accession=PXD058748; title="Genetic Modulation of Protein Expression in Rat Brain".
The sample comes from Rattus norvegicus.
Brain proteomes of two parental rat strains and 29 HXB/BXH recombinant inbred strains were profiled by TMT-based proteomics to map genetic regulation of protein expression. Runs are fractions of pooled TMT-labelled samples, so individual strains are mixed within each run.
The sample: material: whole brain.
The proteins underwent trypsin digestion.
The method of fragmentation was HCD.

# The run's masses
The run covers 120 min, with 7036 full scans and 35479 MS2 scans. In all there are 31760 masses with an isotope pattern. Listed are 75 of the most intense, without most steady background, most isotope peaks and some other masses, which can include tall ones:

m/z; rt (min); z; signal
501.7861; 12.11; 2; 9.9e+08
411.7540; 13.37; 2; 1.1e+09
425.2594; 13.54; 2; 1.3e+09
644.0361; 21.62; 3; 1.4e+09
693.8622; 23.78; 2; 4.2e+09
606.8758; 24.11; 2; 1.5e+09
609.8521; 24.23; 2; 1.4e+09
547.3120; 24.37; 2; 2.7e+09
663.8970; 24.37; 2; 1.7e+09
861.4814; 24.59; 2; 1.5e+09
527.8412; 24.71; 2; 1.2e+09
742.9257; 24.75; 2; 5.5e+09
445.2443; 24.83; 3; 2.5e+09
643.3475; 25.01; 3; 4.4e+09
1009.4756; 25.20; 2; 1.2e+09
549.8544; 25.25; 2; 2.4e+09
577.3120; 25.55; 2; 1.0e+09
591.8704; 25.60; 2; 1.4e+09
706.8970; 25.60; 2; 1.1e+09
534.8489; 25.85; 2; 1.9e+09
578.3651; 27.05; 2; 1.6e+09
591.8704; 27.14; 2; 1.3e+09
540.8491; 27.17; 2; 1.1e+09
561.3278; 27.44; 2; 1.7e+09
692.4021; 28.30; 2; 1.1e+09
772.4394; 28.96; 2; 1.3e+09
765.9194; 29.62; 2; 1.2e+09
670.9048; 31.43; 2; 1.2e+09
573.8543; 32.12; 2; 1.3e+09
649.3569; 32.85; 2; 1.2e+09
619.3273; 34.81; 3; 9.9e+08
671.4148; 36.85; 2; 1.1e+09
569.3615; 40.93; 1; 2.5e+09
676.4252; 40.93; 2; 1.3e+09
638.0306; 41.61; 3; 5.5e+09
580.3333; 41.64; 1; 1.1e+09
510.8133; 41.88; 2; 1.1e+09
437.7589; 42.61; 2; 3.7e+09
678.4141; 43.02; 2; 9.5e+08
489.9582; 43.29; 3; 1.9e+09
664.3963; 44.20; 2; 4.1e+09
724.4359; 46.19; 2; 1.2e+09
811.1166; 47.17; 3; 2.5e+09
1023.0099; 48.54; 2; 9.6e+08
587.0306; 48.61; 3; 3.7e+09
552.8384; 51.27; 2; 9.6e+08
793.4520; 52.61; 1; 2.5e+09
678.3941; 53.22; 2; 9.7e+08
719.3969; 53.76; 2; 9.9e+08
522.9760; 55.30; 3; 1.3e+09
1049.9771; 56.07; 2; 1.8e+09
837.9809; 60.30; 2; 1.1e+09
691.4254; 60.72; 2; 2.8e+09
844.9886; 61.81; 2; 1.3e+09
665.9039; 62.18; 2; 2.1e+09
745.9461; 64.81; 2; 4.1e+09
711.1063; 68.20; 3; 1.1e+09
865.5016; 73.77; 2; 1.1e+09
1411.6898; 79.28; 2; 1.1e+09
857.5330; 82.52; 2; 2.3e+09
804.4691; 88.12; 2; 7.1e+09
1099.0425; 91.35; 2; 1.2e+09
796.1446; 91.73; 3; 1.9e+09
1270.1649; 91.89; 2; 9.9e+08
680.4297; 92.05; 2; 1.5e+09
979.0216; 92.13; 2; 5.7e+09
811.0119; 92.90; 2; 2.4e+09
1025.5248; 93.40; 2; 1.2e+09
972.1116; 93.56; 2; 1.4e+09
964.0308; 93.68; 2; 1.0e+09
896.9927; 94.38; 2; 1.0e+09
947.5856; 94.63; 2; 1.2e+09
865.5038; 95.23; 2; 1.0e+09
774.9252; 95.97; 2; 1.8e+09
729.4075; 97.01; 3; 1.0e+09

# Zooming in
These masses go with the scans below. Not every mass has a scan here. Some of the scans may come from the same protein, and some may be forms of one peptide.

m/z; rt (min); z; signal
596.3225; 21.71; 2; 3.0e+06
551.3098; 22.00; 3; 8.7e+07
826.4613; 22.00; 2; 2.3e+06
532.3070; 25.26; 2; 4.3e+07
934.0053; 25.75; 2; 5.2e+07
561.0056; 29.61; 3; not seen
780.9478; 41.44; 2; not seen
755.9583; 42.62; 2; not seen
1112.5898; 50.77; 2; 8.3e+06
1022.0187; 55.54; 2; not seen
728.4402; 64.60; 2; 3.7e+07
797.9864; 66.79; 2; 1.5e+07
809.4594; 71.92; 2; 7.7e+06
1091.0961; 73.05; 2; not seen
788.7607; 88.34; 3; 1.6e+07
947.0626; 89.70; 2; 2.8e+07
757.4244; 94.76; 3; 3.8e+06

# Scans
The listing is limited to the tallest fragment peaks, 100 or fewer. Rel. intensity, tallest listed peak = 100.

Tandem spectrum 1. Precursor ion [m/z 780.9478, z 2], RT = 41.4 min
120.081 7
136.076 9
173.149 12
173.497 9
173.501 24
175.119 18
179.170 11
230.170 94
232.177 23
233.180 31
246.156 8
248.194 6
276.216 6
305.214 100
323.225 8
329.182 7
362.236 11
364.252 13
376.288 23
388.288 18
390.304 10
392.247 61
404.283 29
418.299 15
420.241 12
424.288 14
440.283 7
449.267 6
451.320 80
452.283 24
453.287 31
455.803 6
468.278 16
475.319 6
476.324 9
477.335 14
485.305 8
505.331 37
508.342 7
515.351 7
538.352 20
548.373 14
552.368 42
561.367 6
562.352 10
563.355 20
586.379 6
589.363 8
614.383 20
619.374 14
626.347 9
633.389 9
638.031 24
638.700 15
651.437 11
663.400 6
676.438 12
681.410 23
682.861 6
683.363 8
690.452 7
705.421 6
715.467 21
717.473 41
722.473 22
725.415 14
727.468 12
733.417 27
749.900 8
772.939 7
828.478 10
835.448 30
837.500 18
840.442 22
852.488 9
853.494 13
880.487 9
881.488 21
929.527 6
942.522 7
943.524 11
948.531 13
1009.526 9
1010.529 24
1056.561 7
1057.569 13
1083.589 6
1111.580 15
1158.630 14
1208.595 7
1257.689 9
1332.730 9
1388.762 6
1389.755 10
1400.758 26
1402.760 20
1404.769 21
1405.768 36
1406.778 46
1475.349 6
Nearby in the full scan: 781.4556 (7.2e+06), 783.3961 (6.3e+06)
Top hit: [TMTpro]-SINNFETK[TMTpro] (0.99)
Assigned peaks: imm F 120.081, tag ion 305.214, a1 364.252, b1 392.247, y1 451.320, a2 477.335, b2 505.331, y2 552.368, b3 619.374, y3-18 663.400, y3 681.410, a4 705.421, b4 733.417, y4 828.478, a5 852.488, b5 880.487, y5 942.522, b6 1009.526, y6 1056.561
Likely also present: [TMTpro]-VTQSDLYK[TMTpro]/2 at m/z 781.46, with y2 614.383, b3 633.389, y3 727.468, b5 835.448, y5 929.527, b6 948.531, y7 1158.630

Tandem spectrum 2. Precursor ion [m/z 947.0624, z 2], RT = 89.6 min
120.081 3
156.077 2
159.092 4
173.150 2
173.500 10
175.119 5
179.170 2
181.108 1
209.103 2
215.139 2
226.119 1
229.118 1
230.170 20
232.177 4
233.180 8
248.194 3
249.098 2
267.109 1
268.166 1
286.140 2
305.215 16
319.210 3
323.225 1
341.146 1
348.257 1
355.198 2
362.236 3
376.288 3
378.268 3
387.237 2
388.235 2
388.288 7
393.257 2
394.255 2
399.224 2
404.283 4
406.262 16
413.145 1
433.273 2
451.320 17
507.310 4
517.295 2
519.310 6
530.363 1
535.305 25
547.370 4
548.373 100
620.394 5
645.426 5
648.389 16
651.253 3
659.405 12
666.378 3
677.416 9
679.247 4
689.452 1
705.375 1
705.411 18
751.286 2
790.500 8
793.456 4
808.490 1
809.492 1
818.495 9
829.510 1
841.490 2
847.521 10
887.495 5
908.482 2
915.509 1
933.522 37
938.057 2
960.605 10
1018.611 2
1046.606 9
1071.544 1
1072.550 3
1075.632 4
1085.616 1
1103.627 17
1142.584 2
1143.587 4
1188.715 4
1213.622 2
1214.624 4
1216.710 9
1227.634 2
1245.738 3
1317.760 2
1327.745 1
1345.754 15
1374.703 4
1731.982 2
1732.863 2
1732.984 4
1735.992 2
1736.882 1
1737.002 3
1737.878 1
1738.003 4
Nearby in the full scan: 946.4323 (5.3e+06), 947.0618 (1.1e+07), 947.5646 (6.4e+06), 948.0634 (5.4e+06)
Top hit: [TMTpro]-TELGLDLGLEPK[TMTpro] (0.99)
Assigned peaks: int LD 229.118, int GLD 286.140, tag ion 305.215, a1 378.268, int LGLD 399.224, b1 406.262, y1 451.320, a2 507.310, b2-18 517.295, y2-18 530.363, b2 535.305, y2 548.373, a3 620.394, b3 648.389, y3-18 659.405, y3 677.416, b4 705.411, y4 790.500, b5 818.495, y5-18 829.510, y5 847.521, b6-18 915.509, b6 933.522, parent-18^2+ 938.057, y6 960.605, a7 1018.611, b7 1046.606, y7 1075.632, b8-18 1085.616, b8 1103.627, y8 1188.715, b9 1216.710, y9 1245.738, a10 1317.760, b10-18 1327.745, b10 1345.754

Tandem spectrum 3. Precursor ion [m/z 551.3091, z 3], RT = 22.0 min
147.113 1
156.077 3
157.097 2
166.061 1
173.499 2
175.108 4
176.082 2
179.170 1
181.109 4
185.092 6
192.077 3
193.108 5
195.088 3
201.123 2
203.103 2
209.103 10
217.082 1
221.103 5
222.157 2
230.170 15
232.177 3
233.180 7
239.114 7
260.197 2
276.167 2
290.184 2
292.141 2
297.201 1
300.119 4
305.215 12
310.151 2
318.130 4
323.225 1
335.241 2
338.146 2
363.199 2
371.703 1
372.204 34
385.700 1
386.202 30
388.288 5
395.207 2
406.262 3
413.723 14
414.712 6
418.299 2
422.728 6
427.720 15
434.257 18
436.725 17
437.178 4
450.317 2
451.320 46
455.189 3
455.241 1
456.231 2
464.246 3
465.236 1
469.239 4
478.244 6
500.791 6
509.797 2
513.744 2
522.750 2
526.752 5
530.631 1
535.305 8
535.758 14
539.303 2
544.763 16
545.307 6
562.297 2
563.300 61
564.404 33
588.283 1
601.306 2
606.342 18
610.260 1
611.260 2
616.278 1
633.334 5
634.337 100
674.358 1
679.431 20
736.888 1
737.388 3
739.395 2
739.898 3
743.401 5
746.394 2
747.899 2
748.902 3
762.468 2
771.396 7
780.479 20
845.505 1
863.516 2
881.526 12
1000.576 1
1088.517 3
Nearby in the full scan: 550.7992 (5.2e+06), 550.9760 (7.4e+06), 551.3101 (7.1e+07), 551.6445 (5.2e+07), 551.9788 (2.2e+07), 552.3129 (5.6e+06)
Top hit: [TMTpro]-EEAHTTDLK[TMTpro] (0.99)
Assigned peaks: int TT-28 175.108, int AH-28 181.109, int TT-18 185.092, int TT 203.103, int AH 209.103, int TD 217.082, int HT-18 221.103, int HT 239.114, int AHT-18 292.141, int TTD-18 300.119, tag ion 305.215, int AHT 310.151, int TTD 318.130, int EAH 338.146, b4^2+ 386.202, a1 406.262, b5-18^2+ 427.720, b1 434.257, b5^2+ 436.725, y1 451.320, int HTTD 455.189, b6-18^2+ 478.244, y6-18^2+ 500.791, y6^2+ 509.797, a2 535.305, b7-18^2+ 535.758, b7^2+ 544.763, b2 563.300, y2 564.404, b8^2+ 601.306, a3 606.342, b3 634.337, y3 679.431, a4 743.401, y4-18 762.468, b4 771.396, y4 780.479, y5-18 863.516, y5 881.526, y6-18 1000.576, b7 1088.517

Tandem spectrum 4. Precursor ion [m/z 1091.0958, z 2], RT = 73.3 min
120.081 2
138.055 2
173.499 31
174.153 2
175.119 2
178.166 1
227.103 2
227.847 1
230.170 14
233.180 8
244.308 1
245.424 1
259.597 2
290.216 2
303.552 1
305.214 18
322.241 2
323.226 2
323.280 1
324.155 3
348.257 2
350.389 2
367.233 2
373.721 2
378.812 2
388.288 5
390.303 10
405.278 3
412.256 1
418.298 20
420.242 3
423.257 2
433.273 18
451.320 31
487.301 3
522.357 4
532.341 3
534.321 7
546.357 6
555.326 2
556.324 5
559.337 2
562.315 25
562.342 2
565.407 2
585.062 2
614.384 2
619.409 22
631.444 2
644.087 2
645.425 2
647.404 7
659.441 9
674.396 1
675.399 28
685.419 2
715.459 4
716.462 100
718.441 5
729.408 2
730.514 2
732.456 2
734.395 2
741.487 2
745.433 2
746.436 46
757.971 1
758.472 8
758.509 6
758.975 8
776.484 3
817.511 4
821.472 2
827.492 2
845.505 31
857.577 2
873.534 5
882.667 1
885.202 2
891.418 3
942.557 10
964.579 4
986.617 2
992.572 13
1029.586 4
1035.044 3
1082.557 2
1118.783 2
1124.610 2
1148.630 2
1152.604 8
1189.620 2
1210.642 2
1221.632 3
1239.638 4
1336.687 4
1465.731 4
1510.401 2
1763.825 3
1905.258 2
Top hit: [TMTpro]-QELAVFC[Carbamidomethyl]SPEPPAK[TMTpro] (0.99)
Assigned peaks: imm F 120.081, int PE 227.103, tag ion 305.214, int PEP 324.155, a1 405.278, b1 433.273, y1 451.320, y2 522.357, a2 534.321, b2 562.315, y3 619.409, a3 647.404, b3 675.399, y4 716.462, a4 718.441, b4-17 729.408, b4 746.436, a5 817.511, b5-18 827.492, b5 845.505, y6 942.557, a6 964.579, b6 992.572, y7 1029.586, a7 1124.610, b7 1152.604, y8 1189.620, b8-18 1221.632, b8 1239.638, b9 1336.687, b10 1465.731

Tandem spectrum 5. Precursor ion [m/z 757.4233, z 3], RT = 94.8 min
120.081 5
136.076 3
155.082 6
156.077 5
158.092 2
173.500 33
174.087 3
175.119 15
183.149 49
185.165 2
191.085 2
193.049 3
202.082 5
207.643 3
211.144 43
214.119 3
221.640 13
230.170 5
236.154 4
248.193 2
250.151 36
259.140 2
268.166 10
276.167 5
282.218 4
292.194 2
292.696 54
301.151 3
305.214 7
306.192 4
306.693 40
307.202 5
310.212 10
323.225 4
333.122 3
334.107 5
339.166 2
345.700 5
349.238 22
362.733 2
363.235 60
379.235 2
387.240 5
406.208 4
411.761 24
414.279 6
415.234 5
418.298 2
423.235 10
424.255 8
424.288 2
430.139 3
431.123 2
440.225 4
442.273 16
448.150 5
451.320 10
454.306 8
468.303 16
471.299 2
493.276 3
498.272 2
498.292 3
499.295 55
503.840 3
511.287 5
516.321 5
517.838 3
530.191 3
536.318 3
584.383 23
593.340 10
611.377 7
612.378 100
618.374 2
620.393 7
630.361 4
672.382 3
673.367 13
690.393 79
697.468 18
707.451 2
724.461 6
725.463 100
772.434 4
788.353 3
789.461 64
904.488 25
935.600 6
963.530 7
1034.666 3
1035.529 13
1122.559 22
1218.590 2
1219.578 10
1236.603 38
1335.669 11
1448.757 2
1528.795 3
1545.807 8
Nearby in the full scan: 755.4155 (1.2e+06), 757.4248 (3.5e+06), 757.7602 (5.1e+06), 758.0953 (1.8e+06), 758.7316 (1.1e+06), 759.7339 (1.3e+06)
Top hit: [TMTpro]-HGLIPLVNSMDVPGIFTR (0.99)
Assigned peaks: imm F 120.081, int PG 155.082, y1-17 158.092, int NS-28 174.087, y1 175.119, int IP-28 183.149, int NS 202.082, int IP 211.144, int VN 214.119, b1^2+ 221.640, b2^2+ 250.151, y2-17 259.140, int PGI 268.166, y2 276.167, int VNS 301.151, tag ion 305.214, b3^2+ 306.693, int PLV 310.212, int NSM 333.122, int SMD 334.107, y6^2+ 345.700, b4^2+ 363.235, y3-17 406.208, b5^2+ 411.761, a1 414.279, int PGIF 415.234, y3 423.235, int PLVN 424.255, b1 442.273, int NSMD 448.150, b6^2+ 468.303, a2 471.299, b2 499.295, int PLVNS 511.287, b7^2+ 517.838, y4 536.318, a3 584.383, y5 593.340, b3 612.378, b9^2+ 618.374, y6-18 672.382, y6-17 673.367, y6 690.393, a4 697.468, b4-18 707.451, b4 725.463, y7-17 772.434, y7 789.461, y8 904.488, b6 935.600, b7 1034.666, y9 1035.529, y10 1122.559, y11-18 1218.590, y11-17 1219.578, y11 1236.603, y12 1335.669, y13 1448.757, y14-17 1528.795, y14 1545.807

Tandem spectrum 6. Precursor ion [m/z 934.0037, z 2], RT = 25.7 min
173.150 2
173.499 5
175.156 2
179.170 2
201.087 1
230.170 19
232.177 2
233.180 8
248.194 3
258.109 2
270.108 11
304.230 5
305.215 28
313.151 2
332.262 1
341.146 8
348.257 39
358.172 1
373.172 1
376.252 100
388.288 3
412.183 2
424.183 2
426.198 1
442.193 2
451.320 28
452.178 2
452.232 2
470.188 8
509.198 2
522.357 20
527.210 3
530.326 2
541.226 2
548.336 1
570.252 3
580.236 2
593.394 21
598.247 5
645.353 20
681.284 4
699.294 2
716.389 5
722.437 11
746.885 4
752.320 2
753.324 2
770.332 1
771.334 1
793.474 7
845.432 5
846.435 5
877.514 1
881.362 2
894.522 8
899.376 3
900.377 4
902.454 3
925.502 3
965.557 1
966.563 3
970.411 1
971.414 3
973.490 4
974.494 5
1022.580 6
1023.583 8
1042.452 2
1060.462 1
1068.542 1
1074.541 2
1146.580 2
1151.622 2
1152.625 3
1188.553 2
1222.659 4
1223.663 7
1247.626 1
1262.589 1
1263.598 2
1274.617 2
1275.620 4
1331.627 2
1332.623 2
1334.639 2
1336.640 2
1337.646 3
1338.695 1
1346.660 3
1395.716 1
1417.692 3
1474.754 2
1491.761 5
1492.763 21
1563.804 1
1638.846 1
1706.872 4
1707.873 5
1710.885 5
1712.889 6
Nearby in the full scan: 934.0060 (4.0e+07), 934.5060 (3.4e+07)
Top hit: [TMTpro]-APGDAEGATAEAAK[TMTpro] (0.99)
Assigned peaks: int AE 201.087, int AEG 258.109, int PGD 270.108, tag ion 305.215, int PGDA 341.146, a1 348.257, int ATAE 373.172, b1 376.252, y1 451.320, int PGDAE 470.188, y2 522.357, int PGDAEG 527.210, b3 530.326, y3 593.394, b4 645.353, b5 716.389, y4 722.437, y5 793.474, b6 845.432, b6 M+1 846.435, y6 894.522, b7 902.454, y7 965.557, b8 973.490, y8 1022.580, b9 1074.541, y9 1151.622, y10 1222.659, b11 1274.617, b11 M+1 1275.620, y13 1491.761

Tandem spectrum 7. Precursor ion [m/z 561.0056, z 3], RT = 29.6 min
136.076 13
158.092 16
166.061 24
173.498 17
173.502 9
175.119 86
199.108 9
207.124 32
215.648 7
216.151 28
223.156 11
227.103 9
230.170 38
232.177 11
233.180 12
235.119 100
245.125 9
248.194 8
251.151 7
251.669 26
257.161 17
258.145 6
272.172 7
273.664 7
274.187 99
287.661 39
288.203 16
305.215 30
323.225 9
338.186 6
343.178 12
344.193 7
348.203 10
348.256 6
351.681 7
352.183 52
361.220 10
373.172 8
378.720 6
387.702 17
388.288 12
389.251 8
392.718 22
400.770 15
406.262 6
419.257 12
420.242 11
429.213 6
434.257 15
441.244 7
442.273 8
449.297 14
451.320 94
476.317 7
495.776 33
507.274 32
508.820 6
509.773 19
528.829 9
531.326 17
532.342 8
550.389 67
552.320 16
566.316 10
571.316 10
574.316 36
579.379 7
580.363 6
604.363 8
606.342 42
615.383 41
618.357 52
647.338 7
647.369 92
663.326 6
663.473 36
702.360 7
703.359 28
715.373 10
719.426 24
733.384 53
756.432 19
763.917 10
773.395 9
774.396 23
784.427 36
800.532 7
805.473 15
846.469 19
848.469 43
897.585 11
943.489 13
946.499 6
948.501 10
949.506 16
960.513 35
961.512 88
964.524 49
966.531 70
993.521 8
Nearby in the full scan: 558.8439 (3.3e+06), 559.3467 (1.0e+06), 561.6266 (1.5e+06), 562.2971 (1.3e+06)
Top hit: [TMTpro]-NLDHPHIVK[TMTpro] (0.99)
Assigned peaks: tag ion 305.215, int PHI 348.203, b4^2+ 392.718, y4^2+ 400.770, b1 419.257, b5^2+ 441.244, y5^2+ 449.297, y1 451.320, b6^2+ 509.773, b2 532.342, y2 550.389, b7^2+ 566.316, b3 647.369, y3 663.473, a4 756.432, b4 784.427, y4 800.532, y5 897.585

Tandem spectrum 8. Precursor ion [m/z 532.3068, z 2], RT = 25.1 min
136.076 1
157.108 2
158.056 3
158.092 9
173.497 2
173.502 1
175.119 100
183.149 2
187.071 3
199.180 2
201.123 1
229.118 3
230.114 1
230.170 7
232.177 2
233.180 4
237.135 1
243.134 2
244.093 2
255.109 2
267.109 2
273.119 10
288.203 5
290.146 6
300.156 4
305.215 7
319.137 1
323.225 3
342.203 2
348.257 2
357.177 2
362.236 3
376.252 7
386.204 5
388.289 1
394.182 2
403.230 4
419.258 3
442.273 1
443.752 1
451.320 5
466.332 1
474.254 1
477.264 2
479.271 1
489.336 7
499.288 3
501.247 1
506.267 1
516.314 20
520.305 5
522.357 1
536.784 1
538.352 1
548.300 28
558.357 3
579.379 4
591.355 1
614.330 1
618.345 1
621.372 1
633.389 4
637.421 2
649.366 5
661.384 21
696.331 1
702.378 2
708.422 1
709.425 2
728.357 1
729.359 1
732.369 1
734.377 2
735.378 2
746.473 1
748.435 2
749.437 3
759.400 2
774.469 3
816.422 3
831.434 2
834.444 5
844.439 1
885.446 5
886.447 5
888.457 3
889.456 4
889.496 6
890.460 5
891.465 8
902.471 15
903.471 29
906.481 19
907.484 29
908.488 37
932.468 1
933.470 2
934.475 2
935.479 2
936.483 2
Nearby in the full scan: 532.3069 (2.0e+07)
Top hit: [TMTpro]-GGELLDR (0.99)
Assigned peaks: y1-18 157.108, y1-17 158.092, y1 175.119, int GE 187.071, int LD-28 201.123, int LD 229.118, int EL 243.134, y2-17 273.119, y2 290.146, int GEL 300.156, tag ion 305.215, int LLD 342.203, b1 362.236, y3-17 386.204, y3 403.230, b2 419.258, y4-17 499.288, y4 516.314, a3 520.305, b3 548.300, a4 633.389, b4 661.384, y6 702.378, a5 746.473, b5 774.469, b6 889.496

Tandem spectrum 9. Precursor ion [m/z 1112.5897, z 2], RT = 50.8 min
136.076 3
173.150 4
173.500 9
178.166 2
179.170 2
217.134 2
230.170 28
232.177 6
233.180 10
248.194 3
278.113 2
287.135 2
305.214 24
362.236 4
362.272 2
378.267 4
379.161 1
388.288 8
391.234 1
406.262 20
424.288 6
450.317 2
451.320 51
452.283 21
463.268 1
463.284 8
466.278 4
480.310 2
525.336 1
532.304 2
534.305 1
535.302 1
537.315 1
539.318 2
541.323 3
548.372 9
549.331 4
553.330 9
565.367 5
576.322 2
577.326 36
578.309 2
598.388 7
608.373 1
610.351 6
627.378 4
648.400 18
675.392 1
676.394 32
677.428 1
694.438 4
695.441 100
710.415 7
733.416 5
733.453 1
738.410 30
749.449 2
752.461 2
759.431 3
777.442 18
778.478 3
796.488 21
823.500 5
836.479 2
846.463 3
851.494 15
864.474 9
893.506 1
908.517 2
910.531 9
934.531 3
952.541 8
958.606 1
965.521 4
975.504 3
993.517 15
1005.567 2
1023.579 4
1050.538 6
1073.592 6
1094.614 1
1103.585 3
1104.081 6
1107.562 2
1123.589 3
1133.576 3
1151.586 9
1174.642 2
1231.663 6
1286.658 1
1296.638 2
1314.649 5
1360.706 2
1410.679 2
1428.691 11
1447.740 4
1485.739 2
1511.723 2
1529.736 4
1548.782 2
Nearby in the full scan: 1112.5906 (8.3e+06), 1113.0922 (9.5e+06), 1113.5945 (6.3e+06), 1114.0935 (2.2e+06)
Top hit: [TMTpro]-TGNVTSEGTYNTPFK[TMTpro] (0.99)
Assigned peaks: imm Y 136.076, int YN 278.113, tag ion 305.214, a1 378.267, int TYN 379.161, b1 406.262, y1 451.320, b2 463.284, a3 549.331, b3 577.326, y2 598.388, a4 648.400, b4 676.394, y3-18 677.428, y3 695.441, a5 749.449, b5-18 759.431, b5 777.442, y4-18 778.478, y4 796.488, a6 836.479, b6-18 846.463, b6 864.474, y5-17 893.506, y5 910.531, a7 965.521, b7-18 975.504, b7 993.517, b8 1050.538, y6 1073.592, parent-18^2+ 1103.585, parent-17^2+ 1104.081, a9 1123.589, b9-18 1133.576, b9 1151.586, y7 1174.642, y8 1231.663, a10 1286.658, b10-18 1296.638, b10 1314.649, y9 1360.706, b11-18 1410.679, b11 1428.691, y10 1447.740, b12-18 1511.723, b12 1529.736, y11 1548.782

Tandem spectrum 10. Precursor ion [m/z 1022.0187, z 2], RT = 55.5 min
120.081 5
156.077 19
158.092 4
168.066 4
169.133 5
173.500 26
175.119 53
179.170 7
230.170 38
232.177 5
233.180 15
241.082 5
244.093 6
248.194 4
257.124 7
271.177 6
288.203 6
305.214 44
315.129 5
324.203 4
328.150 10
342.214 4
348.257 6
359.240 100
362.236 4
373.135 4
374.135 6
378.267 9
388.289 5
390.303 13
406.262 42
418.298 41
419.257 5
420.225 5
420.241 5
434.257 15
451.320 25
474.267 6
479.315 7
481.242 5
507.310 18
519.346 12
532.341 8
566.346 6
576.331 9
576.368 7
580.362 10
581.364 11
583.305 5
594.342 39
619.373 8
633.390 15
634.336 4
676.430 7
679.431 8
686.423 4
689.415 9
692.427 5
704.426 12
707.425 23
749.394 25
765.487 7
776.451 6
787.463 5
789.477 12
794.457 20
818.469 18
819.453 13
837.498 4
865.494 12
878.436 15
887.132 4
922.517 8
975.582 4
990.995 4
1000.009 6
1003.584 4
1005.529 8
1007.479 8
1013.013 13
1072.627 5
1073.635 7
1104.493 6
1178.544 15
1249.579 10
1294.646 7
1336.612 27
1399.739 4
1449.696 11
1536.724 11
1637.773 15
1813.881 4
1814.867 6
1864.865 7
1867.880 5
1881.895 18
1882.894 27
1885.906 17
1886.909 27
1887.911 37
Top hit: [TMTpro]-TTSISAGNEEFQDAIR (0.99)
Assigned peaks: imm F 120.081, y1-17 158.092, y1 175.119, int NE 244.093, y2-17 271.177, y2 288.203, tag ion 305.214, int QDA 315.129, y3-17 342.214, y3 359.240, int NEE 373.135, a1 378.267, b1 406.262, y4 474.267, a2 479.315, b2 507.310, a3 566.346, b3-18 576.331, b3 594.342, a4 679.431, b4-18 689.415, b4 707.425, y6 749.394, b5-18 776.451, b5 794.457, a6 837.498, b6 865.494, y7 878.436, b7 922.517, y8 1007.479, parent-18^2+ 1013.013, y9-17 1104.493, y10 1178.544, y11 1249.579, b10 1294.646, y12 1336.612, y13 1449.696, y14 1536.724, y15 1637.773

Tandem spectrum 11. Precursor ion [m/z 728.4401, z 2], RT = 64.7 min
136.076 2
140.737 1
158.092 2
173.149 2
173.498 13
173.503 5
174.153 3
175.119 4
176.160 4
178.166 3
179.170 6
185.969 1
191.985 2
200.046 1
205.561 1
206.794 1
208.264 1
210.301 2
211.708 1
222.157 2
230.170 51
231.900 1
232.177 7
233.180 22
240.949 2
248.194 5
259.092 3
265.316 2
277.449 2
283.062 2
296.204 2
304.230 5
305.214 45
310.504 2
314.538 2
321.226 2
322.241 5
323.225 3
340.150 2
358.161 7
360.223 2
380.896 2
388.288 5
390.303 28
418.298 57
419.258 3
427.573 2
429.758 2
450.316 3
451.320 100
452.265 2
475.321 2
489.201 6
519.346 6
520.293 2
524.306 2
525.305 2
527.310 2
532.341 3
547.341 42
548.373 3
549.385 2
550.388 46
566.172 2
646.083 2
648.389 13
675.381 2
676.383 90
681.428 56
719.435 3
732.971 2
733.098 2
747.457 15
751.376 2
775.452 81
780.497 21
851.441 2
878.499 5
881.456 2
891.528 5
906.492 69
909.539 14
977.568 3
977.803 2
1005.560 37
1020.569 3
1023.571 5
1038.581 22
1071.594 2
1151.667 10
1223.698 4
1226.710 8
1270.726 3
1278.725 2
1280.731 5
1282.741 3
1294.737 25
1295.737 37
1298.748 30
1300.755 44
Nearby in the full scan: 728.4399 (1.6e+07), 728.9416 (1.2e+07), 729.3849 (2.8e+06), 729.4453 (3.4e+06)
Top hit: [TMTpro]-LEEVMVK[TMTpro] (0.99)
Assigned peaks: int EE 259.092, tag ion 305.214, int EEV-18 340.150, int EEV 358.161, a1 390.303, b1 418.298, y1 451.320, int EEVM 489.201, a2 519.346, b2 547.341, y2 550.388, a3 648.389, b3 676.383, y3 681.428, parent-18^2+ 719.435, a4 747.457, b4 775.452, y4 780.497, a5 878.499, y5-18 891.528, b5 906.492, y5 909.539, a6 977.568, b6 1005.560, y6-18 1020.569, y6 1038.581

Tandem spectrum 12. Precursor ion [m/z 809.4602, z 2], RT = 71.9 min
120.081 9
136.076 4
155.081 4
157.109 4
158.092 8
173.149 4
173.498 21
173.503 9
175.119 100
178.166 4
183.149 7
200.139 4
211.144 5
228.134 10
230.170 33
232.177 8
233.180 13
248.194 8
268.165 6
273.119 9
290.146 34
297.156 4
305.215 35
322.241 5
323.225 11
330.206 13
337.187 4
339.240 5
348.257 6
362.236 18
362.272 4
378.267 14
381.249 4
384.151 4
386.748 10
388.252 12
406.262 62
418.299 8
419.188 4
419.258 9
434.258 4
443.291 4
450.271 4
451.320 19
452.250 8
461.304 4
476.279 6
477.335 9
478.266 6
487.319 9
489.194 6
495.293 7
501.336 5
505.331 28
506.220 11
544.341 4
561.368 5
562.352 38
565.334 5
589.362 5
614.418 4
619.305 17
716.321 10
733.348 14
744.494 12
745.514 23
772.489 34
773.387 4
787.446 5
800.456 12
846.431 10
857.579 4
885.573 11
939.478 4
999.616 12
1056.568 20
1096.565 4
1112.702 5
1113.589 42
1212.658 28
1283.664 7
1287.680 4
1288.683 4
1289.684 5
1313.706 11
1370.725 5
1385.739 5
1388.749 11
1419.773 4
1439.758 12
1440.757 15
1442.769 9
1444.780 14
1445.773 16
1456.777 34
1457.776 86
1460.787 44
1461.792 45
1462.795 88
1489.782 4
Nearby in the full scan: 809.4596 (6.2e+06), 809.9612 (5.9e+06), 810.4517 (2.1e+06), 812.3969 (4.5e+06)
Top hit: [TMTpro]-TVGPLLNLSEDR (0.99)
Assigned peaks: y1-18 157.109, y1-17 158.092, y1 175.119, int GPL 268.165, y2-17 273.119, y2 290.146, tag ion 305.215, a1 378.267, int GPLL 381.249, b1 406.262, y3 419.188, a2 477.335, b2-18 487.319, y4-17 489.194, b2 505.331, y4 506.220, b3-18 544.341, b3 562.352, y5 619.305, y6-17 716.321, y6 733.348, a5 744.494, b5 772.489, parent-18^2+ 800.456, y7 846.431, a6 857.579, b6 885.573, b7 999.616, y9 1056.568, y10-17 1096.565, b8 1112.702, y10 1113.589, y11 1212.658

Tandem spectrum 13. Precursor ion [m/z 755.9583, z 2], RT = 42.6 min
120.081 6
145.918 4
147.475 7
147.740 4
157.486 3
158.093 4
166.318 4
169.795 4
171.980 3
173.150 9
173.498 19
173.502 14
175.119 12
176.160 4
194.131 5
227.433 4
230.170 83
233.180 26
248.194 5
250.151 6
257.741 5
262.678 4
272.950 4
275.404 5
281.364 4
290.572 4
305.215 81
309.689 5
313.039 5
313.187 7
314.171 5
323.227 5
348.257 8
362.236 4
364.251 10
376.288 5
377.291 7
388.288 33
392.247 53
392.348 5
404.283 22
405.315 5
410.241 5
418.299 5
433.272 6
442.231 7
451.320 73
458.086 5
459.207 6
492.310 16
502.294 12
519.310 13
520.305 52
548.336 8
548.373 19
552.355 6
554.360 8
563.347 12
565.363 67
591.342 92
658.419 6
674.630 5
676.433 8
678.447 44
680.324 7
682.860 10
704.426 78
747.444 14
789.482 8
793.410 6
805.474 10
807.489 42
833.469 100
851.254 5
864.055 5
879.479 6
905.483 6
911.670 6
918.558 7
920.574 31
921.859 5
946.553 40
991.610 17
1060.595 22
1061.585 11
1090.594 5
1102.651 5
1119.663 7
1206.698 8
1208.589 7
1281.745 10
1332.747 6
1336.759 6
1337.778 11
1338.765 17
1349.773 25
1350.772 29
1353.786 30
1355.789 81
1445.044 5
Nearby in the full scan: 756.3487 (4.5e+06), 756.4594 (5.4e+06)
Top hit: [TMTpro]-SQALELNK[TMTpro] (0.99)
Assigned peaks: tag ion 305.215, int QAL 313.187, int ALE 314.171, a1 364.251, b1 392.247, int QALE 442.231, y1 451.320, a2 492.310, b2-18 502.294, b2 520.305, y2-17 548.336, a3 563.347, y2 565.363, b3 591.342, a4 676.433, y3 678.447, b4 704.426, parent-17^2+ 747.444, y4-18 789.482, a5 805.474, y4 807.489, b5 833.469, a6 918.558, y5 920.574, b6 946.553, y6 991.610, b7 1060.595, y7-17 1102.651, y7 1119.663

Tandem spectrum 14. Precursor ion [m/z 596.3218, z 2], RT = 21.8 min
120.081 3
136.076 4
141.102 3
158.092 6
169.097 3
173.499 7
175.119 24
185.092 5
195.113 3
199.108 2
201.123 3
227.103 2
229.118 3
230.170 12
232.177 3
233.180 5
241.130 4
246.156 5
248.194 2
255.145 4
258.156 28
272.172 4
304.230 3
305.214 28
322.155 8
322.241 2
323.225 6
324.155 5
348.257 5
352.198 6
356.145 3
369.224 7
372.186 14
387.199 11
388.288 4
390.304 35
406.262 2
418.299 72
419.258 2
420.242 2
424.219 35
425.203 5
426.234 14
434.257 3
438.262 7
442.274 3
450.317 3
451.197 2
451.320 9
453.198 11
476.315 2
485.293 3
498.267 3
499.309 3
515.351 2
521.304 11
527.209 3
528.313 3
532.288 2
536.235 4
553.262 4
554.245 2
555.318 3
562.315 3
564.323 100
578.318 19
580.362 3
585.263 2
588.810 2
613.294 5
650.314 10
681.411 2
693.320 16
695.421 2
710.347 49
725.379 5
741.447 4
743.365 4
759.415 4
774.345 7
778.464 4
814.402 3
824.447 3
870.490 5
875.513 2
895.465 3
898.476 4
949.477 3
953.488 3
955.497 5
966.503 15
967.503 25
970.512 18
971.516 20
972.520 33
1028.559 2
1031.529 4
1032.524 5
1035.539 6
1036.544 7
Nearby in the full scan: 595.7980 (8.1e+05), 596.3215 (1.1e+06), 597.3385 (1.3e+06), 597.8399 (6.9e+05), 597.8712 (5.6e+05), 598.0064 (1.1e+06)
Top hit: [TMTpro]-IPPEEM[Oxidation]R (0.95)
Assigned peaks: y1-17 158.092, y1 175.119, y2-64 258.156, tag ion 305.214, y2 322.155, y3-64 387.199, a1 390.304, b1 418.299, y3 451.197, b2 515.351, parent-64^2+ 564.323, y5-64 613.294, y6-64 710.347, b4 741.447, y6 774.345, b5 870.490

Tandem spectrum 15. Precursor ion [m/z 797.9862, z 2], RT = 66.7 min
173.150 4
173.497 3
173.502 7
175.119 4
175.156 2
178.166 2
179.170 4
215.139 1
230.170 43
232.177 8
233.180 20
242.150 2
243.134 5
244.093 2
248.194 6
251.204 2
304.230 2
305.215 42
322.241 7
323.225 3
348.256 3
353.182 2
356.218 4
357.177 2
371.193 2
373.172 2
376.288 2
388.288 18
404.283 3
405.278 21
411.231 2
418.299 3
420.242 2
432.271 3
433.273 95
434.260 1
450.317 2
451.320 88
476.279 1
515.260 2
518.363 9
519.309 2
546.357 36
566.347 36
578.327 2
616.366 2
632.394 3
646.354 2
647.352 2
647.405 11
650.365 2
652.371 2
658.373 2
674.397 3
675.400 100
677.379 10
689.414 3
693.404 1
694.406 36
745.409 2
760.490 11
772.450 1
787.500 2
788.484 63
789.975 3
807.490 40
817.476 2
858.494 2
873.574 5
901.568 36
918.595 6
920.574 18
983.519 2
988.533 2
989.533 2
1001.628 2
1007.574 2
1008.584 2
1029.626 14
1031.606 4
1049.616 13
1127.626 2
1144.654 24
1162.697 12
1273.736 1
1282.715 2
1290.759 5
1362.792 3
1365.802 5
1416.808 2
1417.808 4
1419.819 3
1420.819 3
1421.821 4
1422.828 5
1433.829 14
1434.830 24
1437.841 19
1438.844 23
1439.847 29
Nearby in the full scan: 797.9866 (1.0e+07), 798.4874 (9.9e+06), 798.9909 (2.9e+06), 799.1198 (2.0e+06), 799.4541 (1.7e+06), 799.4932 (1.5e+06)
Top hit: [TMTpro]-QLEILQDK[TMTpro] (0.99)
Assigned peaks: int LE-28 215.139, int LQ 242.150, int LE 243.134, int QD 244.093, tag ion 305.215, int LEI 356.218, int LQD 357.177, a1 405.278, b1 433.273, y1 451.320, a2 518.363, b2 546.357, y2 566.347, a3 647.405, b3-17 658.373, b3 675.400, y3-17 677.379, y3 694.406, a4 760.490, b4 788.484, y4 807.490, a5 873.574, b5 901.568, y5 920.574, a6 1001.628, b6 1029.626, y6-18 1031.606, y6 1049.616, b7-17 1127.626, b7 1144.654, y7 1162.697

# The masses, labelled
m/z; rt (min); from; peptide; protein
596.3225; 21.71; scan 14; [TMTpro]-IPPEEM[Oxidation]R; Dync1li2
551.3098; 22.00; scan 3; [TMTpro]-EEAHTTDLK[TMTpro]; Cttnbp2
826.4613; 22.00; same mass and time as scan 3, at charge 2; [TMTpro]-EEAHTTDLK[TMTpro]; Cttnbp2
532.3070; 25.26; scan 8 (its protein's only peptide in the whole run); [TMTpro]-GGELLDR; Rps6ka2 (rests on one peptide)
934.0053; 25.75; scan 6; [TMTpro]-APGDAEGATAEAAK[TMTpro]; Cttnbp2
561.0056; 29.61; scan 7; [TMTpro]-NLDHPHIVK[TMTpro]; Ptk2b
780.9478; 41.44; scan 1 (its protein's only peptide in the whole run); [TMTpro]-SINNFETK[TMTpro]; Casp3 (rests on one peptide)
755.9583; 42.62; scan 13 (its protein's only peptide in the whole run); [TMTpro]-SQALELNK[TMTpro]; Rnf40 (rests on one peptide)
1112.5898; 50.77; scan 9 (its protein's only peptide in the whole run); [TMTpro]-TGNVTSEGTYNTPFK[TMTpro]; Acox3 (rests on one peptide)
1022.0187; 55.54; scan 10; [TMTpro]-TTSISAGNEEFQDAIR; Cep76
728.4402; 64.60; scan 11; [TMTpro]-LEEVMVK[TMTpro]; Cttnbp2
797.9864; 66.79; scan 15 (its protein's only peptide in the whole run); [TMTpro]-QLEILQDK[TMTpro]; Asic1 (rests on one peptide)
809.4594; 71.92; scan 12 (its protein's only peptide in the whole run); [TMTpro]-TVGPLLNLSEDR; Bspry (rests on one peptide)
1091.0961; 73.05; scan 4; [TMTpro]-QELAVFC[Carbamidomethyl]SPEPPAK[TMTpro]; Tln1
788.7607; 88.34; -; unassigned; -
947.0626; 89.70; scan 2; [TMTpro]-TELGLDLGLEPK[TMTpro]; Mtdh
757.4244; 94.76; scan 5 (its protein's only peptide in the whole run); [TMTpro]-HGLIPLVNSMDVPGIFTR; Qrsl1 (rests on one peptide)

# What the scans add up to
- Scans 3, 6 and 11: 3 peptides of Cortactin-binding protein 2 (Cttnbp2, Q2IBD4). These scans cover residues 15-28, 191-197 and 247-255 of its 1649 residues.